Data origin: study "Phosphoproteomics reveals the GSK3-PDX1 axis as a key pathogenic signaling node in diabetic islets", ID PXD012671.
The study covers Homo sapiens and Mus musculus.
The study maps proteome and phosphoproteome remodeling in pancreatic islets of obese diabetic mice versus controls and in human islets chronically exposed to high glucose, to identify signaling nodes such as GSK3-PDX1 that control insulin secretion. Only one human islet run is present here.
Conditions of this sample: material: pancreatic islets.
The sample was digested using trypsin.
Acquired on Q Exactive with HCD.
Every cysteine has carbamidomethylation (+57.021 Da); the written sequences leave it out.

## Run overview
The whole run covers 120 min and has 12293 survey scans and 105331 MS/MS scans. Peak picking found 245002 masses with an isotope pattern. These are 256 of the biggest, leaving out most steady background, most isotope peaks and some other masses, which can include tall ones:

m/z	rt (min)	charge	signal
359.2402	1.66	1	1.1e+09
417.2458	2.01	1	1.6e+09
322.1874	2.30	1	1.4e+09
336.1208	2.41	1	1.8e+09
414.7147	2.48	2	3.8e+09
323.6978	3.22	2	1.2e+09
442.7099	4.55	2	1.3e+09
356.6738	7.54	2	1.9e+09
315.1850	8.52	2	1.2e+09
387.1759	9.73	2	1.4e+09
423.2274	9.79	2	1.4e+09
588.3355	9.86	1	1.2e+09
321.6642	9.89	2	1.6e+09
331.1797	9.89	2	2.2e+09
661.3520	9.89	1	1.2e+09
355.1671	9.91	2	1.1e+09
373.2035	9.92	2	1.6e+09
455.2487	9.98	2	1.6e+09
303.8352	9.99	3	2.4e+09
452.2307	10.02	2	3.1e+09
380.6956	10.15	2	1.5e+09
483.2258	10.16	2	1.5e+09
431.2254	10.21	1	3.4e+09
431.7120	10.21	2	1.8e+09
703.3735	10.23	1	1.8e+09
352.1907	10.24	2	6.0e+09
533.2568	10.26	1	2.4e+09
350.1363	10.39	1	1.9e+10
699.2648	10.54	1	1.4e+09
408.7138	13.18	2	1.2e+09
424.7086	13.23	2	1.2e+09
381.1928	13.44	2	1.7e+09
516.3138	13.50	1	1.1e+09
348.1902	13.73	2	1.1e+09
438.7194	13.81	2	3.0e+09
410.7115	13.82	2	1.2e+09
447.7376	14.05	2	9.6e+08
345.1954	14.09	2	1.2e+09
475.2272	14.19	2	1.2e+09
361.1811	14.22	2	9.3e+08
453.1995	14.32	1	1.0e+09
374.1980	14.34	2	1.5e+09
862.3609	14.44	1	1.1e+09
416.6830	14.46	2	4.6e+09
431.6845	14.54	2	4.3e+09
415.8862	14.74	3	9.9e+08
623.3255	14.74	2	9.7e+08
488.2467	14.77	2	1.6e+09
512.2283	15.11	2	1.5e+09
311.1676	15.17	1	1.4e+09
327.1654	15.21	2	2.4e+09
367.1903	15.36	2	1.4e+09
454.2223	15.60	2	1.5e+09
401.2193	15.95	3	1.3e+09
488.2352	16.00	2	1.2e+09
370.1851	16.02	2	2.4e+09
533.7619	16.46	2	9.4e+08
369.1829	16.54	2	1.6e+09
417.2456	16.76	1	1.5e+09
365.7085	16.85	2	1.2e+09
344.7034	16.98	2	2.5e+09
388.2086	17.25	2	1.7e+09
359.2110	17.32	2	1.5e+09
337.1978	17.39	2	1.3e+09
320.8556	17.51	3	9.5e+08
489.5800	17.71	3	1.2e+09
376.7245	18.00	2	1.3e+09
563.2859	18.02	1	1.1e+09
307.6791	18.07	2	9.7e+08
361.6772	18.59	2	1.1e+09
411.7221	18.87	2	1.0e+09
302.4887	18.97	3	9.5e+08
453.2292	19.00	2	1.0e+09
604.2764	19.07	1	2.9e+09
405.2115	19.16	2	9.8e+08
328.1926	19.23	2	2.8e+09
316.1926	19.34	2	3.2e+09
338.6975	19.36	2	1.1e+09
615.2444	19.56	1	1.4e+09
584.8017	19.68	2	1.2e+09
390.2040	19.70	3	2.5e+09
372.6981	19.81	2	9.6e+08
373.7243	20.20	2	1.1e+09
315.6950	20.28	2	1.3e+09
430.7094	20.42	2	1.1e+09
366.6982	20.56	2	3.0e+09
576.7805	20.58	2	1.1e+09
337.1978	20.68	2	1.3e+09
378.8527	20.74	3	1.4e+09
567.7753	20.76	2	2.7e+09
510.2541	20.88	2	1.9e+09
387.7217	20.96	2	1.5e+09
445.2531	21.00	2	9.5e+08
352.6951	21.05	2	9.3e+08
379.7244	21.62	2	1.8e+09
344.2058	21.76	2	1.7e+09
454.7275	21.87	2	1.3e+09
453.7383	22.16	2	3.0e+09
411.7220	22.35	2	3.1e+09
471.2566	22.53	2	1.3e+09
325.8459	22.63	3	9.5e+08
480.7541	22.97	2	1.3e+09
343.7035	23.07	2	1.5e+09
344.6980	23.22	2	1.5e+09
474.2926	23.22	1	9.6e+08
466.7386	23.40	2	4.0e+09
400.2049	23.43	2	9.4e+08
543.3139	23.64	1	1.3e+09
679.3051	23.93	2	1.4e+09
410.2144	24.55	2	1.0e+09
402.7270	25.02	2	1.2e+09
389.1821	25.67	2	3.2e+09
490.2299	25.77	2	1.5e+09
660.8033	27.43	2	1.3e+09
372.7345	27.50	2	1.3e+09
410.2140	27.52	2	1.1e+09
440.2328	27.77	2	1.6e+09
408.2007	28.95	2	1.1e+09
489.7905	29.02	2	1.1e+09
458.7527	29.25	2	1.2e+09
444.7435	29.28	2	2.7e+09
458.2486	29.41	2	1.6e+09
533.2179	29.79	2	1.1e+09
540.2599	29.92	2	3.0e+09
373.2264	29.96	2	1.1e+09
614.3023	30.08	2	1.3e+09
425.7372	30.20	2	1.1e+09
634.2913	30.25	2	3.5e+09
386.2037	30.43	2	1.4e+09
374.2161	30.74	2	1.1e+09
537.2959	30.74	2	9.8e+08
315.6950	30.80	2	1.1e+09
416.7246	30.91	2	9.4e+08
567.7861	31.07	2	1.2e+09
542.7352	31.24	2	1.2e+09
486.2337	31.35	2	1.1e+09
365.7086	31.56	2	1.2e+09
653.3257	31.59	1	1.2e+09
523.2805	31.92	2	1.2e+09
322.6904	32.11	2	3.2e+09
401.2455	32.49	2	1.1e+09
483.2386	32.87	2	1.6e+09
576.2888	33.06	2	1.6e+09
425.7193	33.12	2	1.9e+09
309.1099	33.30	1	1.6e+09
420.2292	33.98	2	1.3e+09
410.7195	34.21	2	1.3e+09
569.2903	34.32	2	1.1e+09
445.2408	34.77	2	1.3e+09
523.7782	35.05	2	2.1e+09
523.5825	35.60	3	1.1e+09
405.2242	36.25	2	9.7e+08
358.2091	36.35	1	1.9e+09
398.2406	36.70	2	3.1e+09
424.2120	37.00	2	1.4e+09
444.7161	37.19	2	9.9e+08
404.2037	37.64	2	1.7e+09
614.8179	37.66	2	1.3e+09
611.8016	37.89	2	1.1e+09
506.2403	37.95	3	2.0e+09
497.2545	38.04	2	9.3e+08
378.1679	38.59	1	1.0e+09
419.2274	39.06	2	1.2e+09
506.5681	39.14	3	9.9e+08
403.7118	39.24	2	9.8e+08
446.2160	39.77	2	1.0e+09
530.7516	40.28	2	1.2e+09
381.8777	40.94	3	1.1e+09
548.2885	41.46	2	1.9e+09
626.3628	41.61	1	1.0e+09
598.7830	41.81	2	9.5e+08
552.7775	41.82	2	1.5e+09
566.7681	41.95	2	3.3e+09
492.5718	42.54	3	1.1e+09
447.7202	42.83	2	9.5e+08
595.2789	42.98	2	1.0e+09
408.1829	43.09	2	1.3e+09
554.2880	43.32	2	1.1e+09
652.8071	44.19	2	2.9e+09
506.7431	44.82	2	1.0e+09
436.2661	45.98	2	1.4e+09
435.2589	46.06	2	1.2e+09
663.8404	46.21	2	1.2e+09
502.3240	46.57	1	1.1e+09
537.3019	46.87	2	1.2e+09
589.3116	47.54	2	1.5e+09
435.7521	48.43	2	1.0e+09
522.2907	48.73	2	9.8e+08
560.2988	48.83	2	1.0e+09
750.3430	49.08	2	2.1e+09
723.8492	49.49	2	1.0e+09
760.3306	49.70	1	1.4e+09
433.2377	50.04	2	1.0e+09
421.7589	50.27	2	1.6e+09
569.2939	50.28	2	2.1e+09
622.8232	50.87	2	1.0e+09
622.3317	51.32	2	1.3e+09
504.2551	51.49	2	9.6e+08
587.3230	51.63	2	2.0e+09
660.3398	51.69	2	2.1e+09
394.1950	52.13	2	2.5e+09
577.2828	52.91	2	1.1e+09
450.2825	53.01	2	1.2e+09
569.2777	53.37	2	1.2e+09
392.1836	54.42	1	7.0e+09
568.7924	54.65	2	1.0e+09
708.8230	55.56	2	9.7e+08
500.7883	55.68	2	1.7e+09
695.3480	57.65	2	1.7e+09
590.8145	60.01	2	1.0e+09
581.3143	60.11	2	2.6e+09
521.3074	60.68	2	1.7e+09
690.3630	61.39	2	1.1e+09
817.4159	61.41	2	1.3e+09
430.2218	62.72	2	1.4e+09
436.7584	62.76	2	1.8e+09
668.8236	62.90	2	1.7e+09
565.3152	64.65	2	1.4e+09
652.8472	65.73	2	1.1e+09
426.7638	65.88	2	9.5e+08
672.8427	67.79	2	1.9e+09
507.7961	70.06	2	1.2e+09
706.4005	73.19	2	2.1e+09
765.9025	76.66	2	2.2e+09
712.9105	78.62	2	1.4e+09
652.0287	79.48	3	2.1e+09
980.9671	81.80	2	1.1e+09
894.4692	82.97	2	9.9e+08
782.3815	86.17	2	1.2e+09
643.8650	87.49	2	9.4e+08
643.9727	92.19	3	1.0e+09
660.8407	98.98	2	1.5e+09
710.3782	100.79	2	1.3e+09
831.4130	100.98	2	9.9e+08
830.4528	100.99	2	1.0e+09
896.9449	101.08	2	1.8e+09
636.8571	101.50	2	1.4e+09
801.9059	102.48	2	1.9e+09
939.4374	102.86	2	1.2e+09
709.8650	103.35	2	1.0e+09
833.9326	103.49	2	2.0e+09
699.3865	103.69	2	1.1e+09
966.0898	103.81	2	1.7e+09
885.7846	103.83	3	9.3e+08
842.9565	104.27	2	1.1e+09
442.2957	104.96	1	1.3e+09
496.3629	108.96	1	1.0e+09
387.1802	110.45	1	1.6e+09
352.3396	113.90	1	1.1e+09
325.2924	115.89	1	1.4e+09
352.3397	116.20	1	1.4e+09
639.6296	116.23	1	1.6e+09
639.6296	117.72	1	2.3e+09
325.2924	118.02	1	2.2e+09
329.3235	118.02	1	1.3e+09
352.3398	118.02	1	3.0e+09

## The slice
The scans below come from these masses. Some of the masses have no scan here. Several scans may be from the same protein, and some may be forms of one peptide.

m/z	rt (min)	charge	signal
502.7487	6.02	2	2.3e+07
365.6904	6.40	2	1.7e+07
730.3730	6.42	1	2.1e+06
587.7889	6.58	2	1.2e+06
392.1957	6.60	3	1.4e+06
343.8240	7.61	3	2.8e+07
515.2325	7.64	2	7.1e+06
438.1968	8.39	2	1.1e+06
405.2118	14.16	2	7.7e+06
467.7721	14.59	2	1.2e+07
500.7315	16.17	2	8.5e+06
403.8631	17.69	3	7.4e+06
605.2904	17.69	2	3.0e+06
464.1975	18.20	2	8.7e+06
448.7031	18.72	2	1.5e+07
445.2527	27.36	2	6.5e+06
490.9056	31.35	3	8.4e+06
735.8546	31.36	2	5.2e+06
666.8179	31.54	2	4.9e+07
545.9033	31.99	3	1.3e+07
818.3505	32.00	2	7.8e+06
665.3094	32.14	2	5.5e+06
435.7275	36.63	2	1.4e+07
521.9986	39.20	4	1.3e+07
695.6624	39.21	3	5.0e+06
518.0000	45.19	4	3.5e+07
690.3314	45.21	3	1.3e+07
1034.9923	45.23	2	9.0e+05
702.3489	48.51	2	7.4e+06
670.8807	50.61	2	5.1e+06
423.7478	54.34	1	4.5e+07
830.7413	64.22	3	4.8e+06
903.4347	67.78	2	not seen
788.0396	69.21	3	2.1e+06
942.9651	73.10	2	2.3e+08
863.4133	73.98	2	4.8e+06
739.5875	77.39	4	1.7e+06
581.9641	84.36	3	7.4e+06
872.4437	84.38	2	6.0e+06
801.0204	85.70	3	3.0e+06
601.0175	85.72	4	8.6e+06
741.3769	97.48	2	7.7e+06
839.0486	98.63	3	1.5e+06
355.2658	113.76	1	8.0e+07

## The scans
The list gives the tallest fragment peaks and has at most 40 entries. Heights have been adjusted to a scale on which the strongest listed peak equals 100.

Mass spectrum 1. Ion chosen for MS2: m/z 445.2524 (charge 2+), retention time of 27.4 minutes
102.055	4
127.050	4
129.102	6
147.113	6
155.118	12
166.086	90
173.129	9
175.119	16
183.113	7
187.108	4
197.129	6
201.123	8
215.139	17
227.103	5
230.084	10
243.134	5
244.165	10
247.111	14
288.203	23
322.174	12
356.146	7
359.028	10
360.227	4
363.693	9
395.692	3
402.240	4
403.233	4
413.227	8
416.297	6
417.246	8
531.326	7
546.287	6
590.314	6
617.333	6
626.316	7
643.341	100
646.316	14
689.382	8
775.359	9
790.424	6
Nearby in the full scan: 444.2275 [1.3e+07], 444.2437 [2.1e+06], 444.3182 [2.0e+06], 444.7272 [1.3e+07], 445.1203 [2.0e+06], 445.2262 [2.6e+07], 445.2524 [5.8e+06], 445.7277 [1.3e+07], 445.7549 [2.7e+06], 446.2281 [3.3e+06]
First choice: VTVTEGGVK
Probability correct: 90%
Fragment assignments: Imm-E (102.055), y1-H2O (129.102), y1 (147.113), a2 (173.129), b2-H2O (183.113), b2 (201.123), y4 (360.227), y6 (590.314), b7-H2O (626.316), y7 (689.382), y8 (790.424)

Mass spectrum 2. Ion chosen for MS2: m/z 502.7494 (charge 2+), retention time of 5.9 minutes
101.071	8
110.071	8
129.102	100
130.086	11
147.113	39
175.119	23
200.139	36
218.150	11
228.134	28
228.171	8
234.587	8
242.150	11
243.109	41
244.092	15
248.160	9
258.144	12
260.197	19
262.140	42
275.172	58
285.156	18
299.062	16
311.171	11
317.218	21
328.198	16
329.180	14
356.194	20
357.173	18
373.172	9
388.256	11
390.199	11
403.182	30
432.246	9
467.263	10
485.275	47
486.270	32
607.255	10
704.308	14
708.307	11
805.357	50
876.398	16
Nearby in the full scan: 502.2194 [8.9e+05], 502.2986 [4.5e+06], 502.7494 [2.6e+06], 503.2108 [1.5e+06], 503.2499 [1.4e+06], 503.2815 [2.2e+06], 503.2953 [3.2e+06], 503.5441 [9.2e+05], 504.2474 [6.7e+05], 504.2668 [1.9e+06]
First choice: KAPTTDEDK
Probability correct: 99%
Fragment assignments: y1-H2O (129.102), y1-NH3 (130.086), y1 (147.113), b2 (200.139), y2 (262.140), y3-H2O (373.172), y7++ (403.182), y5 (607.255), y6 (708.307), y7 (805.357), y8 (876.398)

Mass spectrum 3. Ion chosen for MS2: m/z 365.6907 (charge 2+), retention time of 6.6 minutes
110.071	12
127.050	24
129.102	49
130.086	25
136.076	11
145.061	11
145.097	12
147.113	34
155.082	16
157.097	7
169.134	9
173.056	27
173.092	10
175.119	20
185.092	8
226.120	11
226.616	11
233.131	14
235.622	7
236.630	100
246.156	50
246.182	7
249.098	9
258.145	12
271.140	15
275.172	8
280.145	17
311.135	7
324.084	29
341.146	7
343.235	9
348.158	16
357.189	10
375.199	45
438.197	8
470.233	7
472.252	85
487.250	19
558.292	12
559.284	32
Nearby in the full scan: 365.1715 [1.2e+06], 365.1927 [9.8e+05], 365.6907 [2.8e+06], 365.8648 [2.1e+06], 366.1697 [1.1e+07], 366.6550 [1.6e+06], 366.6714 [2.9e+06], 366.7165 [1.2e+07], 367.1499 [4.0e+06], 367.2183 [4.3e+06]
First choice: ATAPDQK
Probability correct: 95%
Fragment assignments: y1-H2O (129.102), y1-NH3 (130.086), a2 (145.097), y1 (147.113), b2-H2O (155.082), b2 (173.092), b3-H2O (226.120), y2-NH3 (258.145), y2 (275.172), PDQ internal (341.146), b5-H2O (438.197), y4 (487.250), y5 (558.292)

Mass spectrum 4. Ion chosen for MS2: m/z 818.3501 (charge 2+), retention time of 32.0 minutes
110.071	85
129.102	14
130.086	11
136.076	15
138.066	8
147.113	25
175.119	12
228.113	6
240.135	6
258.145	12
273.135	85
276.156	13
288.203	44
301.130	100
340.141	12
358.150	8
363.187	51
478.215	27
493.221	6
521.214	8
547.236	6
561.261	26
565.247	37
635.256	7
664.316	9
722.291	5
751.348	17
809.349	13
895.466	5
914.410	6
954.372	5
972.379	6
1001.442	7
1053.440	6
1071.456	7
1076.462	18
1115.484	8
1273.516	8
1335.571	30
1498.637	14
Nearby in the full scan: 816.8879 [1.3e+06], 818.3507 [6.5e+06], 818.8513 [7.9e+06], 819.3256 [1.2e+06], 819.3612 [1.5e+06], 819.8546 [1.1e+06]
First choice: HYGYNSYSVSN(+0.98)SEK
Probability correct: 99%
Fragment assignments: Imm-H (110.071), y1-H2O (129.102), y1-NH3 (130.086), Imm-Y (136.076), y1 (147.113), y2-H2O (258.145), a2 (273.135), y2 (276.156), b2 (301.130), b3-H2O (340.141), b3 (358.150), y3 (363.187), y4 (478.215), a4 (493.221), b4 (521.214), y5-H2O (547.236), y5 (565.247), b5 (635.256), y6 (664.316), b6 (722.291), y7 (751.348), parent-H2O++ (809.349), y8 (914.410), b8-H2O (954.372), b8 (972.379), y9 (1001.442), b9-H2O (1053.440), b9 (1071.456), y10 (1115.484), b11 (1273.516), y12 (1335.571), y13 (1498.637)

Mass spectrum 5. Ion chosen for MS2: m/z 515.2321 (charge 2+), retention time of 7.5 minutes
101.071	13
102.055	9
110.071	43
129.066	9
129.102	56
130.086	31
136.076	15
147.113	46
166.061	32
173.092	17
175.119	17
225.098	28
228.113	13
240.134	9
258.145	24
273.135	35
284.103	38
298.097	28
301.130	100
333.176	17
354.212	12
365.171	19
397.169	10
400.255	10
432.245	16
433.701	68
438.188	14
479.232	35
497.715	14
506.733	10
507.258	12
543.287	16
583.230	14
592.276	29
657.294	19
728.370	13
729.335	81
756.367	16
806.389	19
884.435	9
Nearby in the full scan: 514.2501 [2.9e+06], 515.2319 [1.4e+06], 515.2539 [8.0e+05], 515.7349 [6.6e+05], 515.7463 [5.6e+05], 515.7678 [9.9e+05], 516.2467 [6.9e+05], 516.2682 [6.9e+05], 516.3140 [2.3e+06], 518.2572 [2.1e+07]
First choice: YHHCVGEK
Probability correct: 99%
Fragment assignments: Imm-E (102.055), Imm-H (110.071), y1-H2O (129.102), y1-NH3 (130.086), Imm-Y (136.076), y1 (147.113), y2-H2O (258.145), a2 (273.135), HC internal (298.097), b2 (301.130), y3 (333.176), y6++ (365.171), y4 (432.245), y7++ (433.701), b3 (438.188), y5 (592.276), y6 (729.335)

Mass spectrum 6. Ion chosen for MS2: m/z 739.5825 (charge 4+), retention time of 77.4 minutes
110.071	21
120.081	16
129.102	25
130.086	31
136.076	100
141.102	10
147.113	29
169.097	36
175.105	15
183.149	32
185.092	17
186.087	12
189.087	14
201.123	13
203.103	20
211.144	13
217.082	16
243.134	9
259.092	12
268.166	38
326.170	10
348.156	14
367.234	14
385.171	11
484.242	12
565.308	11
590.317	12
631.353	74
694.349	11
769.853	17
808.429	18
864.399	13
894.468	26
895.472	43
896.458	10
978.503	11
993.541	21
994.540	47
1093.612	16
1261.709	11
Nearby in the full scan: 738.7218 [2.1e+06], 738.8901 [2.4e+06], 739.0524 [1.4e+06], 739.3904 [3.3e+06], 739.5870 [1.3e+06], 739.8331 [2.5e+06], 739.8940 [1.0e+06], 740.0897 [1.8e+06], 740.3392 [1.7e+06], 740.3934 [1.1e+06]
First choice: TTYPIDETMIHN(+0.98)GPPHNSNFGYSYAK
Probability correct: 50%
Other candidates: none of these - 50%
Fragment assignments: Imm-H (110.071), Imm-F (120.081), y1-H2O (129.102), y1-NH3 (130.086), Imm-Y (136.076), y1 (147.113), a2 (175.105), b2-H2O (185.092), y2-NH3 (201.123), b2 (203.103), PID internal (326.170), b3-H2O (348.156), y14++ (769.853)

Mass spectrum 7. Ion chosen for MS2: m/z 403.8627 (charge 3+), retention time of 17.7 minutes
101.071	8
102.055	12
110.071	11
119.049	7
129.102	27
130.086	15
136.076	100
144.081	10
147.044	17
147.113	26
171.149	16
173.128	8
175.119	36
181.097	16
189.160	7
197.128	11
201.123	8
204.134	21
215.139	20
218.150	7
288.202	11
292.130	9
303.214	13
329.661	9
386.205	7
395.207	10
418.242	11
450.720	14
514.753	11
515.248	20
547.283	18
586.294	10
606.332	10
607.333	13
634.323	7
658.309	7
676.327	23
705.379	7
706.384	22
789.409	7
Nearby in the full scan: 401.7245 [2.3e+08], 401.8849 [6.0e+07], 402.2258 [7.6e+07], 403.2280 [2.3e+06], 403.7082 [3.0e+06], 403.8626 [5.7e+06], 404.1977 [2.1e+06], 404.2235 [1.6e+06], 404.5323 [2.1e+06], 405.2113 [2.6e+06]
First choice: YQEIEEDRK
Probability correct: 99%
Fragment assignments: Imm-Q (101.071), Imm-E (102.055), y1-H2O (129.102), y1-NH3 (130.086), Imm-Y (136.076), y1 (147.113), b2 (292.130), y2 (303.214), y5-H2O++ (329.661), y6-H2O++ (386.205), y6++ (395.207), y3 (418.242), y7-H2O++ (450.720), y8-H2O++ (514.753), y8-NH3++ (515.248), y4 (547.283), y5-H2O (658.309), y5 (676.327), y6 (789.409)

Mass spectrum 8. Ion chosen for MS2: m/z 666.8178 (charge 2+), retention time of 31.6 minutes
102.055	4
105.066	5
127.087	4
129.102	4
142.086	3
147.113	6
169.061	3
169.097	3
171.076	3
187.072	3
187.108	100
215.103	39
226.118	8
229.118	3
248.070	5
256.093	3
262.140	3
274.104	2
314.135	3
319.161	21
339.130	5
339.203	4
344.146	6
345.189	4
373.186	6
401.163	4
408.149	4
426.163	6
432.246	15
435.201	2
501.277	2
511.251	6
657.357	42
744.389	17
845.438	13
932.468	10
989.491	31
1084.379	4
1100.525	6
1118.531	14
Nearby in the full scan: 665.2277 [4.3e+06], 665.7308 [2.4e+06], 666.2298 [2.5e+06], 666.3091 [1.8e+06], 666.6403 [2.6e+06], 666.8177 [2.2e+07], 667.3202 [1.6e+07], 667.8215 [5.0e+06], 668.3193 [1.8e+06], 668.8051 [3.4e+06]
First choice: DVEGSTSPQIGDK
Probability correct: 99%
Fragment assignments: Imm-E (102.055), y1-H2O (129.102), y1 (147.113), EG-H2O internal (169.061), EG internal (187.072), a2 (187.108), b2 (215.103), PQ internal (226.118), VE internal (229.118), EGS-H2O internal (256.093), y2 (262.140), EGS internal (274.104), y3 (319.161), PQI internal (339.203), b3 (344.146), b4 (401.163), y4 (432.246), PQIGD internal (511.251), y6 (657.357), y7 (744.389), y8 (845.438), y9 (932.468), y10 (989.491), y11-H2O (1100.525), y11 (1118.531)

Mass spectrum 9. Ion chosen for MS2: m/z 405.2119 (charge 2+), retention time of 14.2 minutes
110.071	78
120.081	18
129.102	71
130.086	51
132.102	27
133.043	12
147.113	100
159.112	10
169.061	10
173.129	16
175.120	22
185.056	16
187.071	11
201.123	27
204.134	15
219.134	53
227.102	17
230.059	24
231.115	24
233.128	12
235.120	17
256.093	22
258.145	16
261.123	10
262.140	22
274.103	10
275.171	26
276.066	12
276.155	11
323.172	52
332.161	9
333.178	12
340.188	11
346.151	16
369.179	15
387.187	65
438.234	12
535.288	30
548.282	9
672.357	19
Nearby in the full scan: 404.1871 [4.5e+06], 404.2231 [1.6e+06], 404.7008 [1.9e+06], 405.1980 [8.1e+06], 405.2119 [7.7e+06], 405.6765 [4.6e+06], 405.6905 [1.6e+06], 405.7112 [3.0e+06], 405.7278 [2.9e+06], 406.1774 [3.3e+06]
First choice: HPELADK
Probability correct: 99%
Fragment assignments: Imm-H (110.071), y1-H2O (129.102), y1-NH3 (130.086), y1 (147.113), b2 (235.120), y2 (262.140), b6++ (332.161), y3 (333.178), PEL internal (340.188), b3-H2O (346.151), b5 (548.282), y6 (672.357)

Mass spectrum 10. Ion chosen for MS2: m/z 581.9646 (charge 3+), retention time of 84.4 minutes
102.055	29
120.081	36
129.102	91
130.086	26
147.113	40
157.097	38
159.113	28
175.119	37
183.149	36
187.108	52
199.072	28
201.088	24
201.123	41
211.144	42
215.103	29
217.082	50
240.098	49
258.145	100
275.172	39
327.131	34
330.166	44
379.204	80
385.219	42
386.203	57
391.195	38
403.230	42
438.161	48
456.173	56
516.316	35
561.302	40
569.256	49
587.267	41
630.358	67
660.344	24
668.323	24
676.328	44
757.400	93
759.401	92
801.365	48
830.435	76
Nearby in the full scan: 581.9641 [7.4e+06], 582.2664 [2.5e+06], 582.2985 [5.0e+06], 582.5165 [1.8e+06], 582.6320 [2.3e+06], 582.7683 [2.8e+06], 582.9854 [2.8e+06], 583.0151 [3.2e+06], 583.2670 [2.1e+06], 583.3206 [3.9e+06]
First choice: EQSELVDLAENIQQK
Probability correct: 99%
Fragment assignments: a1 (102.055), y1-H2O (129.102), y1-NH3 (130.086), y1 (147.113), VD-CO internal (187.108), SE-H2O internal (199.072), AE internal (201.088), VD internal (215.103), SE internal (217.082), b2-H2O (240.098), y2-NH3 (258.145), y2 (275.172), b3-H2O (327.131), SEL internal (330.166), y3-H2O (385.219), y3-NH3 (386.203), y3 (403.230), b4-H2O (456.173), y4 (516.316), b5-H2O (569.256), b5 (587.267), y5 (630.358), b6-H2O (668.323), y6 (759.401), b7 (801.365), y7 (830.435)

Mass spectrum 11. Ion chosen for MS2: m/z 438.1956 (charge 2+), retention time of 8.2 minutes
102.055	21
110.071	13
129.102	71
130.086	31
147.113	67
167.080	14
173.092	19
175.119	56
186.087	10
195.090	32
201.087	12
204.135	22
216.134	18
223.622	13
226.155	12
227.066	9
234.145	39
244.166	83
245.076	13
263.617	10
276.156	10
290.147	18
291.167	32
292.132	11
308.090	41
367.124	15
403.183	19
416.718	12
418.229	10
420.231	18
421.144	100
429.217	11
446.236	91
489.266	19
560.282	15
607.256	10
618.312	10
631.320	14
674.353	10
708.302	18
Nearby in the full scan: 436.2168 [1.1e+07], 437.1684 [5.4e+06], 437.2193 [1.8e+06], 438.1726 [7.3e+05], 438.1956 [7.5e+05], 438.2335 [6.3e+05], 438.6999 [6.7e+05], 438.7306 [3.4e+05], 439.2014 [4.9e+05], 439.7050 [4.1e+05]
First choice: EDANPSSR
Probability correct: 98%
Fragment assignments: a1 (102.055), y1 (175.119), y4++ (223.622), b2-H2O (227.066), b2 (245.076), y4 (446.236), y5 (560.282), y6 (631.320)

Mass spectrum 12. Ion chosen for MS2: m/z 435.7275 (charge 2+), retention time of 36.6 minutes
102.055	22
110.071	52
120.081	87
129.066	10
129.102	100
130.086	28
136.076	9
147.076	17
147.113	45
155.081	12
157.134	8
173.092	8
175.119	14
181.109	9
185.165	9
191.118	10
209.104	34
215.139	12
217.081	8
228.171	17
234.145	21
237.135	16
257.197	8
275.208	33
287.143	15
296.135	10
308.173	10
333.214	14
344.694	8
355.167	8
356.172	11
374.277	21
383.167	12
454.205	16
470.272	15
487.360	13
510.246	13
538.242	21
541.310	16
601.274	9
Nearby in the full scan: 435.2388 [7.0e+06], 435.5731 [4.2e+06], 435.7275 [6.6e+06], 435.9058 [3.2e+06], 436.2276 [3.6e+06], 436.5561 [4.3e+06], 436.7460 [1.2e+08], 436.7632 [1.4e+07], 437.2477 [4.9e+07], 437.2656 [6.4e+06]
First choice: (-17.03)-QAFAHVSK
Probability correct: 99%
Fragment assignments: Imm-H (110.071), Imm-F (120.081), y1-H2O (129.102), y1-NH3 (130.086), y1 (147.113), a2 (155.081), AH-CO internal (181.109), AH internal (209.104), y2 (234.145), HV internal (237.135), AHV internal (308.173), y3 (333.214), y6++ (344.694), FAH internal (356.172), y4 (470.272), a5 (510.246), b5 (538.242), y5 (541.310)

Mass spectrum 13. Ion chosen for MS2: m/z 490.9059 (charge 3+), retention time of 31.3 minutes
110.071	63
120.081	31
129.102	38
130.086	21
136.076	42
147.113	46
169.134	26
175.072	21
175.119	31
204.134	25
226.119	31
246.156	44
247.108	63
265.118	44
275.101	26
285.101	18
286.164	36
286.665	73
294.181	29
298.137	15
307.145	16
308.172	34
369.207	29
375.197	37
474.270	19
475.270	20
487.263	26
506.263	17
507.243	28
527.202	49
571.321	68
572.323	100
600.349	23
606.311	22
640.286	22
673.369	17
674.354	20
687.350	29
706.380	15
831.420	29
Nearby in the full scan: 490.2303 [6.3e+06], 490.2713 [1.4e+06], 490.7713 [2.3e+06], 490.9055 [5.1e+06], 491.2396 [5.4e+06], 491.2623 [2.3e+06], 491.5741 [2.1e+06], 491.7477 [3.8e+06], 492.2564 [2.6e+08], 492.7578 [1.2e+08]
First choice: M(+15.99)HNQIPQVTSDGK
Probability correct: 99%
Fragment assignments: Imm-H (110.071), y1-H2O (129.102), y1-NH3 (130.086), y1 (147.113), y2 (204.134), b2 (285.101), y5 (507.243), b4 (527.202), y6 (606.311), b5 (640.286), y8 (831.420)

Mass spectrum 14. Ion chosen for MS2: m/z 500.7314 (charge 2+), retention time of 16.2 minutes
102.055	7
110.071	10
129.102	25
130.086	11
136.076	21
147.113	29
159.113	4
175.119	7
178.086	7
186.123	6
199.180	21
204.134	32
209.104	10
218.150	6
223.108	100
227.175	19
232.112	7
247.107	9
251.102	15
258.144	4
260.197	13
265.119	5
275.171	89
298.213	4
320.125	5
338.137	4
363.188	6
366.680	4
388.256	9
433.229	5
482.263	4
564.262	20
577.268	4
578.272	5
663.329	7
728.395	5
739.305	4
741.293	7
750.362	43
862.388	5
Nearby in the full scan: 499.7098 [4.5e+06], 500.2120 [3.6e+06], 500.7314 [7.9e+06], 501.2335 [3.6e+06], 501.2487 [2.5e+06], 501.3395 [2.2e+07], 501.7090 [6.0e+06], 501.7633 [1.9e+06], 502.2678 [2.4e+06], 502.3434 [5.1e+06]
First choice: SYSVSNSEK
Probability correct: 99%
Fragment assignments: Imm-E (102.055), y1-H2O (129.102), y1-NH3 (130.086), Imm-Y (136.076), y1 (147.113), a2 (223.108), b2 (251.102), y2-H2O (258.144), b3-H2O (320.125), b3 (338.137), y3 (363.188), y7-H2O++ (366.680), y5 (564.262), y6 (663.329), y7 (750.362)

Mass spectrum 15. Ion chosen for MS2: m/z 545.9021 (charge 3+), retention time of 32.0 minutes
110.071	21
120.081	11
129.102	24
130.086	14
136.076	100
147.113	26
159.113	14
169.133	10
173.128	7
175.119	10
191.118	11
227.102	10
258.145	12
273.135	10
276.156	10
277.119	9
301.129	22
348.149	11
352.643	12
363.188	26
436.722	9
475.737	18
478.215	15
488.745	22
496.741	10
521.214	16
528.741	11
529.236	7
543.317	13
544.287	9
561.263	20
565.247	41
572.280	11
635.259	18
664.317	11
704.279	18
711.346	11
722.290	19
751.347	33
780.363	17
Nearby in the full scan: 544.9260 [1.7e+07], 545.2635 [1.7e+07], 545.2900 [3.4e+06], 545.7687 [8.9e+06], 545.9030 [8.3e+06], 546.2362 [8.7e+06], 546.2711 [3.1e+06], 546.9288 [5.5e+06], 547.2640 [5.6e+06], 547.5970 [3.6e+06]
Same neutral mass as scan 4, in a different charge state and at about the same time. Shared peaks include scan 4's b6, y1, y2, y3, y4, y5, y6 and y7.
First choice: HYGYNSYSVSN(+0.98)SEK
Probability correct: 99%
Fragment assignments: Imm-H (110.071), y1-H2O (129.102), y1-NH3 (130.086), Imm-Y (136.076), y1 (147.113), y2-H2O (258.145), a2 (273.135), y2 (276.156), b2 (301.129), b6-H2O++ (352.643), y3 (363.188), y4 (478.215), b4 (521.214), y5 (565.247), b5 (635.259), y6 (664.317), b6-H2O (704.279), b6 (722.290), y7 (751.347)

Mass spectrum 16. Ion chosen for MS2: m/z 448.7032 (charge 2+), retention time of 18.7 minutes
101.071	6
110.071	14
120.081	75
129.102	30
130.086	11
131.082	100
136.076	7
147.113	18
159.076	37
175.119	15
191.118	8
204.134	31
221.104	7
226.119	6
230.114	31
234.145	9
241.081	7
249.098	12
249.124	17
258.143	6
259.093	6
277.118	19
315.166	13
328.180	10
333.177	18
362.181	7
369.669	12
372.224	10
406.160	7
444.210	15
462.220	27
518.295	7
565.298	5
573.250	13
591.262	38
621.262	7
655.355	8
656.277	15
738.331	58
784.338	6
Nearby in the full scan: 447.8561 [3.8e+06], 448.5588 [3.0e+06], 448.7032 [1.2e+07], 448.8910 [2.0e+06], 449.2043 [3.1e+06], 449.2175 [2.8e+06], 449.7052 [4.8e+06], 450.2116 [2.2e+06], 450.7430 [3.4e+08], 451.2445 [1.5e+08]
First choice: SAFEEEGK
Probability correct: 99%
Fragment assignments: Imm-F (120.081), y1-H2O (129.102), y1-NH3 (130.086), a2 (131.082), y1 (147.113), b2 (159.076), y2 (204.134), EE-H2O internal (241.081), FE-CO internal (249.124), EE internal (259.093), FE internal (277.118), y3-H2O (315.166), y3 (333.177), y6++ (369.669), FEE internal (406.160), y4-H2O (444.210), y4 (462.220), y5-H2O (573.250), y5 (591.262), y6 (738.331)

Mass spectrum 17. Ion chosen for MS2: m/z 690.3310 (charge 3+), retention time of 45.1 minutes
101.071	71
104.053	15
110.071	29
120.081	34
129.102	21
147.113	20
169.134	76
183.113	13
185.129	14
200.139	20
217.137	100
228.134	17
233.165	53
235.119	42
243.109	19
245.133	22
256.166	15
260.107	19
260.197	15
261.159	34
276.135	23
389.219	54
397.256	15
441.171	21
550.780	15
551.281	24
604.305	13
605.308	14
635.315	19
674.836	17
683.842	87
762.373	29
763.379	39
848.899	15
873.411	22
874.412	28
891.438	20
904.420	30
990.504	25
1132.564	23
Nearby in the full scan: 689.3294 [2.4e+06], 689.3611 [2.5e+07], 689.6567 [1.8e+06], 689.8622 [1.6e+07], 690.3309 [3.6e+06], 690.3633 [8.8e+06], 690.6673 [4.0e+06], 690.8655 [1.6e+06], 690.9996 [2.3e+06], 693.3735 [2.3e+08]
First choice: IMQNTDPHSQEYVEHLK
Probability correct: 99%
Fragment assignments: Imm-Q (101.071), Imm-M (104.053), Imm-H (110.071), y1-H2O (129.102), y1 (147.113), a2 (217.137), b2 (245.133), y2 (260.197), y3 (397.256), y10++ (635.315), y11-H2O++ (674.836), y11++ (683.842), y14++ (848.899), y15-NH3++ (904.420), y9 (1132.564)

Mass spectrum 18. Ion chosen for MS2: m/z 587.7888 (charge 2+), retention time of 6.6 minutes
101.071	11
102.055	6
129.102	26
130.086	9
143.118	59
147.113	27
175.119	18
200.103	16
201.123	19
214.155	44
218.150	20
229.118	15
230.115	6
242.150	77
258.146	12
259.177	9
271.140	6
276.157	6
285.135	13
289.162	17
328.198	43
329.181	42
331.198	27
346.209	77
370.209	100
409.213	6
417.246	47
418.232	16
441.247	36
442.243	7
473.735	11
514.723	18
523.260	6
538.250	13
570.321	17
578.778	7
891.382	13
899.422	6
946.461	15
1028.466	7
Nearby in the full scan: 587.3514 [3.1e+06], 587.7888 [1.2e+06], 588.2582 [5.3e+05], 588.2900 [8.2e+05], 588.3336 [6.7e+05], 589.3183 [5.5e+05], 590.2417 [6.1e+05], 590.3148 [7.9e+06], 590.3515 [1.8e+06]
First choice: VEEQREQEK
Probability correct: 99%
Fragment assignments: Imm-Q (101.071), Imm-E (102.055), y1-H2O (129.102), y1-NH3 (130.086), y1 (147.113), a2 (201.123), b2 (229.118), y2-H2O (258.146), y2 (276.157), y6++ (409.213), y7++ (473.735), y8++ (538.250), parent-H2O++ (578.778), b7 (899.422), y7 (946.461), b8 (1028.466)

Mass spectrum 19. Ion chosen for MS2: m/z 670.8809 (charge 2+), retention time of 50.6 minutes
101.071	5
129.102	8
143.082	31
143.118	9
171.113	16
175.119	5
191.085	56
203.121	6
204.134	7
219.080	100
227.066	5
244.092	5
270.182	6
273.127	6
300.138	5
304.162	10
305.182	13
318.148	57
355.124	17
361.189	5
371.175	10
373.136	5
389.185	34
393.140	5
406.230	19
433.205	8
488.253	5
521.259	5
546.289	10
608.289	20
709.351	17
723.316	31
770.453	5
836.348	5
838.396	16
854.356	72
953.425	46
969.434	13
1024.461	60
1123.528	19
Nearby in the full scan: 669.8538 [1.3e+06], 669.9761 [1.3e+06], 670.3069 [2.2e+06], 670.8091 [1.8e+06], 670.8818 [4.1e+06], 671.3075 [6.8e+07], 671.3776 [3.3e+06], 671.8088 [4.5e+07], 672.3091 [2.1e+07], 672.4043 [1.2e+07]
First choice: KAELEGVAVTAPR
Probability correct: 60%
Other candidates: none of these - 40%
Fragment assignments: y1 (175.119), y8 (770.453)
Probably mixed in: SMVAVMDSDTTGK (2+), giving y2 (204.134), b2 (219.080), y3 (305.182), b3 (318.148), b4 (389.185), y4 (406.230), b5 (488.253), y5 (521.259), y6 (608.289), y7 (723.316), y8 (854.356), y9 (953.425), y10 (1024.461), y11 (1123.528)

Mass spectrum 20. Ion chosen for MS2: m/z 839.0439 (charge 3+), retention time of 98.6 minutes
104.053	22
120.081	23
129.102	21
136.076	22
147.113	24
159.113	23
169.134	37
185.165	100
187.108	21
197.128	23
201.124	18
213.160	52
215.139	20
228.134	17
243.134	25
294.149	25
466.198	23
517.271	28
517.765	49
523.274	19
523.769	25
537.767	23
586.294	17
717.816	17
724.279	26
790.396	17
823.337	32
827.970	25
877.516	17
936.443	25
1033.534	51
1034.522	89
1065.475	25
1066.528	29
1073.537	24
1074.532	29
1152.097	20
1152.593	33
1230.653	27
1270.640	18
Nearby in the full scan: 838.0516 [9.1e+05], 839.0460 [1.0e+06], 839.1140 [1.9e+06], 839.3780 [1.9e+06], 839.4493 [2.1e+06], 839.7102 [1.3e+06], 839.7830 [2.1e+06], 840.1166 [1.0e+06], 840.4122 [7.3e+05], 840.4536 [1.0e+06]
First choice: SVDPTQTEYQGMIEIVEEGDM(+15.99)K
Probability correct: 90%
Fragment assignments: Imm-M (104.053), y1-H2O (129.102), Imm-Y (136.076), y1 (147.113), a2 (159.113), b2 (187.108), y2 (294.149), y4 (466.198), y6 (724.279), y8 (936.443), y9 (1065.475)

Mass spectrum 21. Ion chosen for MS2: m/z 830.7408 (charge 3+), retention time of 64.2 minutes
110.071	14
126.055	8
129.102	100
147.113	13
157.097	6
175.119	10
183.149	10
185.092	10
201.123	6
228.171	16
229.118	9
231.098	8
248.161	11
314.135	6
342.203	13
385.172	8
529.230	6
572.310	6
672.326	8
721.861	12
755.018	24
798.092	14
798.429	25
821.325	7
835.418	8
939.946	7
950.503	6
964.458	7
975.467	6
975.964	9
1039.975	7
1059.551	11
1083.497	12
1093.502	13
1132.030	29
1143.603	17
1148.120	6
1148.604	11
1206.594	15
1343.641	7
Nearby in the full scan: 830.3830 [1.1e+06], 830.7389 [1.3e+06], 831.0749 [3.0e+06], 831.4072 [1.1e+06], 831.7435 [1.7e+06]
First choice: KVPSEASFSDVHLEEGESNSLTK
Probability correct: 99%
Fragment assignments: Imm-H (110.071), y1-H2O (129.102), y1 (147.113), b2 (228.171), y2 (248.161), PSE internal (314.135), PSEA internal (385.172), y12++ (672.326), y13++ (721.861), y21+++ (755.018), y8 (835.418), y17++ (939.946), y9 (964.458), y18++ (975.467), y18++ iso1 (975.964), y19++ (1039.975), y20++ (1083.497), y10 (1093.502), y21++ (1132.030), y11 (1206.594), y12 (1343.641)

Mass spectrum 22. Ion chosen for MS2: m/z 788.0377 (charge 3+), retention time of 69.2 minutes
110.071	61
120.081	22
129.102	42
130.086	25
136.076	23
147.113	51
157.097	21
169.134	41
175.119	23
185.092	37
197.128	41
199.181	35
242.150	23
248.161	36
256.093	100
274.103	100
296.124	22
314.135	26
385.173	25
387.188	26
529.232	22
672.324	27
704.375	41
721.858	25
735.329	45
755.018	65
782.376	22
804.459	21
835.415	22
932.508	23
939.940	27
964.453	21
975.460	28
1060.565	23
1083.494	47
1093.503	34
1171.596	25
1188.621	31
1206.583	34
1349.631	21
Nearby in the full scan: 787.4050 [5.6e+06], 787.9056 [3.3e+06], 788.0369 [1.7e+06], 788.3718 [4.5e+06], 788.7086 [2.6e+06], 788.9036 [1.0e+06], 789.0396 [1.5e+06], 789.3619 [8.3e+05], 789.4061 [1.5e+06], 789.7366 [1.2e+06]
Relative to scan 21, the neutral mass is about 128.11 Da lighter. Recurring here: scan 21's y10, y11, y12++, y13++, y17++, y18++, y20++ and y21+++.
First choice: VPSEASFSDVHLEEGESNSLTK
Probability correct: 99%
Fragment assignments: Imm-H (110.071), Imm-F (120.081), y1-H2O (129.102), y1-NH3 (130.086), y1 (147.113), PS-CO internal (157.097), a2 (169.134), PS internal (185.092), b2 (197.128), y2 (248.161), GES-H2O internal (256.093), GES internal (274.103), PSE-H2O internal (296.124), PSE internal (314.135), PSEA internal (385.173), y12++ (672.324), y13++ (721.858), y21+++ (755.018), y8 (835.415), y17++ (939.940), y9 (964.453), y18++ (975.460), y20++ (1083.494), y10 (1093.503), y11 (1206.583)

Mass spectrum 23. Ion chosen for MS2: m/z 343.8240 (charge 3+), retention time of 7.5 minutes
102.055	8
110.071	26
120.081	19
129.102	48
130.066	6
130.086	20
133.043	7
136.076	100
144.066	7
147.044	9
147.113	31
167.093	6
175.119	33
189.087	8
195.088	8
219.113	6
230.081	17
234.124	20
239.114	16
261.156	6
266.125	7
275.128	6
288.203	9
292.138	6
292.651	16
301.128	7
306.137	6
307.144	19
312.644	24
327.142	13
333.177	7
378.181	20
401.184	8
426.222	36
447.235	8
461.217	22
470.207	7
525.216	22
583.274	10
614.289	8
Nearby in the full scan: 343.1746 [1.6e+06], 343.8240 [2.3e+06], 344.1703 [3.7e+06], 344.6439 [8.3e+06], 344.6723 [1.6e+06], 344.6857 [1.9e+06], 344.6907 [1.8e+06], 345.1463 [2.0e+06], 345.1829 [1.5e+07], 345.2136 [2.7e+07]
The same neutral mass as scan 5, at another charge and at about the same time. Recurring here: that scan's b2, y1 and y3.
First choice: YHHCVGEK
Probability correct: 90%
Fragment assignments: Imm-E (102.055), Imm-H (110.071), y1-H2O (129.102), y2-NH3++ (130.066), y1-NH3 (130.086), Imm-C(cam) (133.043), Imm-Y (136.076), y1 (147.113), y3++ (167.093), b2 (301.128), y3 (333.177)

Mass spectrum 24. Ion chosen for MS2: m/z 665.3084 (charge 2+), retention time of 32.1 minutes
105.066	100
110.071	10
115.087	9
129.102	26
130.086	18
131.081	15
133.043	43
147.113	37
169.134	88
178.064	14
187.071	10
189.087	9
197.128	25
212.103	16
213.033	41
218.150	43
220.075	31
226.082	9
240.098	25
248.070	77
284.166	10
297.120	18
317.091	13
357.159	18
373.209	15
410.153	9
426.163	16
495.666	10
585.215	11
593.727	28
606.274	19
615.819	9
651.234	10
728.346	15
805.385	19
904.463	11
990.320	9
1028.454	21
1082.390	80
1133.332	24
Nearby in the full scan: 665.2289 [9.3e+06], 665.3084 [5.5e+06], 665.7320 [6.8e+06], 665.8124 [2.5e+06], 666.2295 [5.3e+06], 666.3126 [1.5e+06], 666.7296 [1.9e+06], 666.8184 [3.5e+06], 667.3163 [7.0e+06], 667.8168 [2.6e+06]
First choice: TSLGGDAPEEPEK
Probability correct: 90%
Fragment assignments: y1-H2O (129.102), y1-NH3 (130.086), y1 (147.113), b2 (189.087), y3 (373.209), y12-NH3++ (606.274), y6 (728.346), y10 (1028.454)

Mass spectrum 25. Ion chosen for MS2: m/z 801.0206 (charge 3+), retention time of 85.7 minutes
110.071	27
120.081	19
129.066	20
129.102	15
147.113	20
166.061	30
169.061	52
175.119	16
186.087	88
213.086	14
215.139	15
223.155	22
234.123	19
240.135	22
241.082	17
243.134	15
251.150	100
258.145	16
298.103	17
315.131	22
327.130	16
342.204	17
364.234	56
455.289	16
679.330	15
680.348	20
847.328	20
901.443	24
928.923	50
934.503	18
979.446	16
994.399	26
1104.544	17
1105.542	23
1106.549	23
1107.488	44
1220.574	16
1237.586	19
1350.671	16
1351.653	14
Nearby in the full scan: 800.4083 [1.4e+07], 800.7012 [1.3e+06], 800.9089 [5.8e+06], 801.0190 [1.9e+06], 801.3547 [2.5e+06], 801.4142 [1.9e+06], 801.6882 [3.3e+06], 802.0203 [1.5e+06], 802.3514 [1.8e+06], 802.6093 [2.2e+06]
First choice: GQEETPSWEHILFTCCHNR
Probability correct: 99%
Fragment assignments: Imm-H (110.071), Imm-F (120.081), b2-NH3 (169.061), y1 (175.119), b2 (186.087), HI-CO internal (223.155), HI internal (251.150), b3-NH3 (298.103), b3 (315.131), HIL internal (364.234), y6 (847.328), y14++ (928.923), y15++ (979.446), y7 (994.399), y8 (1107.488), y9 (1220.574)

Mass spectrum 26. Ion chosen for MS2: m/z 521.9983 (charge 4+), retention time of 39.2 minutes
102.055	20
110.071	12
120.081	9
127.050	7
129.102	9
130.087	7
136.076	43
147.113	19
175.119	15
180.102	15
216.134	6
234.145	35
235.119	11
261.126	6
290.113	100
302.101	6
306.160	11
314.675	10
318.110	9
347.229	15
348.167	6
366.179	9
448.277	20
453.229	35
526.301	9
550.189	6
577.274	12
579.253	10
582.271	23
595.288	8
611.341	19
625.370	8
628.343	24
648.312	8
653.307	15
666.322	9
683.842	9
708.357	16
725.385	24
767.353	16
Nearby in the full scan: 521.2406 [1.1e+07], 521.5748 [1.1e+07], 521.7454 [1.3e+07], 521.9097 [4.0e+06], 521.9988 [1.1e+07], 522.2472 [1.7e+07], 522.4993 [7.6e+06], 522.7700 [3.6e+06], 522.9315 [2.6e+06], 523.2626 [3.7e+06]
Compared with scan 17, the neutral mass is about 15.99 Da heavier. Shared peaks include that scan's y1 and y11++. Shifted by that mass: scan 17's b2 to 261.126.
First choice: IM(+15.99)QNTDPHSQEYVEHLK
Probability correct: 90%
Fragment assignments: Imm-E (102.055), Imm-H (110.071), y1-H2O (129.102), y1-NH3 (130.087), Imm-Y (136.076), y1 (147.113), b2 (261.126), y4 (526.301), y5 (625.370), y11++ (683.842)
Probably mixed in: EVHTQAENAEFMR (3+), giving y1 (175.119), y2 (306.160), b3 (366.179), y3 (453.229), y4 (582.271), b5 (595.288), y5 (653.307), b6 (666.322), y6 (767.353)

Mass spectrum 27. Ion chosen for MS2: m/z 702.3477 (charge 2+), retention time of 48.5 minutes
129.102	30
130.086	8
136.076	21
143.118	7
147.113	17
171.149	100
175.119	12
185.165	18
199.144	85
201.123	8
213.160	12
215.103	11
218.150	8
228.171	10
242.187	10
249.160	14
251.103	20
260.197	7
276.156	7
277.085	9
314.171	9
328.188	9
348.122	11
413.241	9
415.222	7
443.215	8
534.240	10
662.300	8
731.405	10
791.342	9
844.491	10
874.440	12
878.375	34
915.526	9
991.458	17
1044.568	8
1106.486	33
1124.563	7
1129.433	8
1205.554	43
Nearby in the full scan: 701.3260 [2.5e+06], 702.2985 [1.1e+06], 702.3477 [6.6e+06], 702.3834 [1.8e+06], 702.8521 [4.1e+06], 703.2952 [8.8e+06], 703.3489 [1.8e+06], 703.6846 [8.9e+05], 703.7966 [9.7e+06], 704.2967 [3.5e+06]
First choice: VVVDLSEQEEEK
Probability correct: 99%
Fragment assignments: y1-H2O (129.102), y1-NH3 (130.086), y1 (147.113), a2 (171.149), b2 (199.144), LS internal (201.123), VD internal (215.103), y2 (276.156), VVD internal (314.171), VDL internal (328.188), b4 (413.241), VDLS internal (415.222), y4 (534.240), y5 (662.300), y6 (791.342), y7 (878.375), y8 (991.458), y9 (1106.486), y10 (1205.554)

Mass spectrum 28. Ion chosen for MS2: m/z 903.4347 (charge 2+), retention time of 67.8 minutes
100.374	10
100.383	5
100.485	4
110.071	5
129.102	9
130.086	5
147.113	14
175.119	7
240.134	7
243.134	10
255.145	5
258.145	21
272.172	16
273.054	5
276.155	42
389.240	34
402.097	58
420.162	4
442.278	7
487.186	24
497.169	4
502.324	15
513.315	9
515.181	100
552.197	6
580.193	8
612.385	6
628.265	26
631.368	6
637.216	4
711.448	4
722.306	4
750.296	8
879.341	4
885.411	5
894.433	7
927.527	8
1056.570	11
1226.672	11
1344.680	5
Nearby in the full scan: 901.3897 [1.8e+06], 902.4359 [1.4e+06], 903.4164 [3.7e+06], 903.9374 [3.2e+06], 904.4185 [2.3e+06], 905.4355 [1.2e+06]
First choice: GQD(-18.01)HCGIESEVVAGIPR
Probability correct: 85%
Other candidates: none of these - 15%
Fragment assignments: Imm-H (110.071), y1 (175.119), y2-NH3 (255.145), y2 (272.172), b4 (420.162), y4 (442.278), y5 (513.315), a5 (552.197), b5 (580.193), y6 (612.385), b6 (637.216), y7 (711.448), a7 (722.306), b7 (750.296), b8 (879.341), parent-H2O++ (894.433), y9 (927.527), y10 (1056.570), y12 (1226.672)

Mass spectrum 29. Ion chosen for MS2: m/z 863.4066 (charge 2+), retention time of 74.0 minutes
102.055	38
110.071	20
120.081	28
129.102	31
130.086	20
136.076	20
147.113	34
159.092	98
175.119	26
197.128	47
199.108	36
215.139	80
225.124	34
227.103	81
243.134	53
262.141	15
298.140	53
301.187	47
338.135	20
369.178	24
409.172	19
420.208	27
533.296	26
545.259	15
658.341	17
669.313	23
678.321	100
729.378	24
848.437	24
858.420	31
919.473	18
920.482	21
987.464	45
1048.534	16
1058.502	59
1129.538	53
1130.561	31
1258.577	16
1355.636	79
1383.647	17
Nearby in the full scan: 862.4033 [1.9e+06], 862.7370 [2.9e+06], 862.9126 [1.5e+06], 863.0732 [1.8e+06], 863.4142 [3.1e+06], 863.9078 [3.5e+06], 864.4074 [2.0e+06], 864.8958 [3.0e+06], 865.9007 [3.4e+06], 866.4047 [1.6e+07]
First choice: VGWSTM(+15.99)Q(+0.98)ASLDLGTDK
Probability correct: 98%
Fragment assignments: a2 (129.102), y1-NH3 (130.086), y1 (147.113), Imm-W (159.092), y2 (262.141), y4 (420.208), y5 (533.296), y8 (848.437), y9 (919.473), y9 iso1 (920.482), y10 (1048.534), y13 (1383.647)

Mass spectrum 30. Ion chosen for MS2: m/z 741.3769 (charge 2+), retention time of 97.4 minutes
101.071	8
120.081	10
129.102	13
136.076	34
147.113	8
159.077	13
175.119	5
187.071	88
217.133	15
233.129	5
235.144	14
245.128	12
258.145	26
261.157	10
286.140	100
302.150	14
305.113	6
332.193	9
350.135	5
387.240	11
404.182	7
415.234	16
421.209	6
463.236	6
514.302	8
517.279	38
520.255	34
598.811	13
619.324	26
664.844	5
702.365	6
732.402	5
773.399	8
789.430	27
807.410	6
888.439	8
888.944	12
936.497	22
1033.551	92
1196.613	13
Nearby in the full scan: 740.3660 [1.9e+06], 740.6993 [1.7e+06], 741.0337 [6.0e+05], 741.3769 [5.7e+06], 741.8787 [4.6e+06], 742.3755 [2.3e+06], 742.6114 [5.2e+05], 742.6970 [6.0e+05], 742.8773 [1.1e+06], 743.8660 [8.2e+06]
First choice: GEVYPFGIVGMANK
Probability correct: 99%
Fragment assignments: Imm-F (120.081), y1-H2O (129.102), Imm-Y (136.076), y1 (147.113), a2 (159.077), b2 (187.071), PF-CO internal (217.133), PF internal (245.128), a3 (258.145), y2 (261.157), b3 (286.140), PFG internal (302.150), y3 (332.193), PFGI internal (415.234), y4 (463.236), PFGIV internal (514.302), y10++ (517.279), y5 (520.255), y11++ (598.811), y6 (619.324), y7 (732.402), y8 (789.430), y9 (936.497), y10 (1033.551), y11 (1196.613)

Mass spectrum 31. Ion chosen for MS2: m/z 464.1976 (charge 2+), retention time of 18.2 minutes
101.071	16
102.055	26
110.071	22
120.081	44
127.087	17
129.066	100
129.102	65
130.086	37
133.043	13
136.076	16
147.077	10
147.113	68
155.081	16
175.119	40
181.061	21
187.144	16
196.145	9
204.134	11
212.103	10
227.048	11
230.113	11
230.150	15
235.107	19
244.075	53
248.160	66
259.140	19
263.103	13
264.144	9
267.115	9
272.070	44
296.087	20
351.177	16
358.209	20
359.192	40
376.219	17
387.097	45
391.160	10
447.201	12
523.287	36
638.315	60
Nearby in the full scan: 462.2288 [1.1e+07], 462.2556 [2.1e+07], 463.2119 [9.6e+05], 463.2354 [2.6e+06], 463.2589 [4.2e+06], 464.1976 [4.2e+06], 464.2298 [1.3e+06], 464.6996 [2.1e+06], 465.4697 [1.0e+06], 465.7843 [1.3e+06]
First choice: ECDFQTK
Probability correct: 99%
Fragment assignments: Imm-Q (101.071), a1 (102.055), Imm-F (120.081), y1-H2O (129.102), y1-NH3 (130.086), Imm-C(cam) (133.043), y1 (147.113), QT-H2O internal (212.103), QT internal (230.113), y2-H2O (230.150), DF-CO internal (235.107), y2 (248.160), DF internal (263.103), b2-H2O (272.070), y3-H2O (358.209), y3-NH3 (359.192), y3 (376.219), b3-H2O (387.097), y6-NH3++ (391.160), y4 (523.287), y5 (638.315)

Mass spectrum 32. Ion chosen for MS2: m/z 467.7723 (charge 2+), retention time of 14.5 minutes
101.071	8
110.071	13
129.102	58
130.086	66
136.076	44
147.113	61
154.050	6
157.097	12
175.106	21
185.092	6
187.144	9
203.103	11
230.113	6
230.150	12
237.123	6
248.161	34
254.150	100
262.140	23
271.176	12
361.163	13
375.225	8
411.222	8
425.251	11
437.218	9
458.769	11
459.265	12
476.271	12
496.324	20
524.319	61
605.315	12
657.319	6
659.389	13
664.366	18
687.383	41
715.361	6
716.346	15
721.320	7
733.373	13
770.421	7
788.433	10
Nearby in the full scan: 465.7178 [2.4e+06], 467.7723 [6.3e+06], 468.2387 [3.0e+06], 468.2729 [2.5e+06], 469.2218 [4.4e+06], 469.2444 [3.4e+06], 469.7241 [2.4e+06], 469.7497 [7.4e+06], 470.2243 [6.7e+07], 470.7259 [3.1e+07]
First choice: unassigned

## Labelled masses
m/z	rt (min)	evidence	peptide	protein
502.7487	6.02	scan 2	KAPTTDEDK	EIF3C (or a close relative)
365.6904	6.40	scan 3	ATAPDQK	SSNA1
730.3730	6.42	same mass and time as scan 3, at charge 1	ATAPDQK	SSNA1
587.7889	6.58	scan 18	VEEQREQEK	WASF2
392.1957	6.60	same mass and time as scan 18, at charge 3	VEEQREQEK	WASF2
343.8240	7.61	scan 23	YHHCVGEK	NT5C
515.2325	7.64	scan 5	YHHCVGEK	NT5C
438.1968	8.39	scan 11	EDANPSSR	TRMT1
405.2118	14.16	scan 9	HPELADK	RPS10 (or a close relative)
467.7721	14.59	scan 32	unknown	-
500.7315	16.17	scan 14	SYSVSNSEK	CTSB
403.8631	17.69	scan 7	YQEIEEDRK	CCDC9
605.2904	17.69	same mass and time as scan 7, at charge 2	YQEIEEDRK	CCDC9
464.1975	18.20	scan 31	ECDFQTK	MYD88
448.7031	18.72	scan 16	SAFEEEGK	RAB3GAP1
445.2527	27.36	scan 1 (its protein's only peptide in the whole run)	VTVTEGGVK	FBLL1 (rests on one peptide)
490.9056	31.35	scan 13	M(+15.99)HNQIPQVTSDGK	DDX1
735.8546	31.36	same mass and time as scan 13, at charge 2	M(+15.99)HNQIPQVTSDGK	DDX1
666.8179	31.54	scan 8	DVEGSTSPQIGDK	CSDE1
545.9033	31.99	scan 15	HYGYNSYSVSN(+0.98)SEK	CTSB
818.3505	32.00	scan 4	HYGYNSYSVSN(+0.98)SEK	CTSB
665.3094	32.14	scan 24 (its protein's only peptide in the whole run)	TSLGGDAPEEPEK	MCTP2 (rests on one peptide)
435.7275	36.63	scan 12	(-17.03)-QAFAHVSK	MAIP1
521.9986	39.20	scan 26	IM(+15.99)QNTDPHSQEYVEHLK	EIF3C (or a close relative)
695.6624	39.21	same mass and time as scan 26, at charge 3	IM(+15.99)QNTDPHSQEYVEHLK	EIF3C (or a close relative)
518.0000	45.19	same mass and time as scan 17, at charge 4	IMQNTDPHSQEYVEHLK	EIF3C (or a close relative)
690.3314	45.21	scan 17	IMQNTDPHSQEYVEHLK	EIF3C (or a close relative)
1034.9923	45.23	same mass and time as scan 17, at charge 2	IMQNTDPHSQEYVEHLK	EIF3C (or a close relative)
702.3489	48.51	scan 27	VVVDLSEQEEEK	TRMT1
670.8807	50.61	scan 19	KAELEGVAVTAPR (uncertain)	CCDC9, if the peptide is right
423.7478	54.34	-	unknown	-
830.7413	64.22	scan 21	KVPSEASFSDVHLEEGESNSLTK	COG3
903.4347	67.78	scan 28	GQD(-18.01)HCGIESEVVAGIPR	CTSB
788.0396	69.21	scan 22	VPSEASFSDVHLEEGESNSLTK	COG3
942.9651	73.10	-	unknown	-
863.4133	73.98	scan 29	VGWSTM(+15.99)Q(+0.98)ASLDLGTDK	DDX1
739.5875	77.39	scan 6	TTYPIDETMIHN(+0.98)GPPHNSNFGYSYAK (only a guess)	GFUS, if the peptide is right
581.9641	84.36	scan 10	EQSELVDLAENIQQK	COG3
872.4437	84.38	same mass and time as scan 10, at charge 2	EQSELVDLAENIQQK	COG3
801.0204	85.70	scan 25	GQEETPSWEHILFTCCHNR	NT5C
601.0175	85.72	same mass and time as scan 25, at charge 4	GQEETPSWEHILFTCCHNR	NT5C
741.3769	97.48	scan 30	GEVYPFGIVGMANK	CSDE1
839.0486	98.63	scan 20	SVDPTQTEYQGMIEIVEEGDM(+15.99)K	CSDE1
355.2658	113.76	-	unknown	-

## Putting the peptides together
- Scans 2, 17 and 26: 2 peptides of Eukaryotic translation initiation factor 3 subunit C (EIF3C, Q99613). These scans cover residues 259-267 and 458-474 of its 913 residues. Each could also come from a close relative.
- Scans 4, 14, 15 and 28: 3 peptides of Cathepsin B (CTSB, P07858). These scans cover residues 224-237 and 315-331 of its 339 residues.
- Scans 5, 23 and 25: 2 peptides of 5'(3')-deoxyribonucleotidase, cytosolic type (NT5C, Q8TCD5). These scans cover residues 105-112 and 151-169 of its 201 residues.
- Scans 8, 20 and 30: 3 peptides of Cold shock domain-containing protein E1 (CSDE1, O75534). These scans cover residues 476-488 and 607-642 of its 798 residues.
- Scans 10, 21 and 22: 3 peptides of Conserved oligomeric Golgi complex subunit 3 (COG3, Q96JB2). These scans cover residues 182-196 and 508-530 of its 828 residues.
- Scans 11 and 27: 2 peptides of tRNA (guanine(26)-N(2))-dimethyltransferase (TRMT1, Q9NXH9). These scans cover residues 115-126 and 537-544 of its 659 residues.
- Scans 13 and 29: 2 peptides of ATP-dependent RNA helicase DDX1 (DDX1, Q92499). These scans cover residues 147-162 and 387-399 of its 740 residues.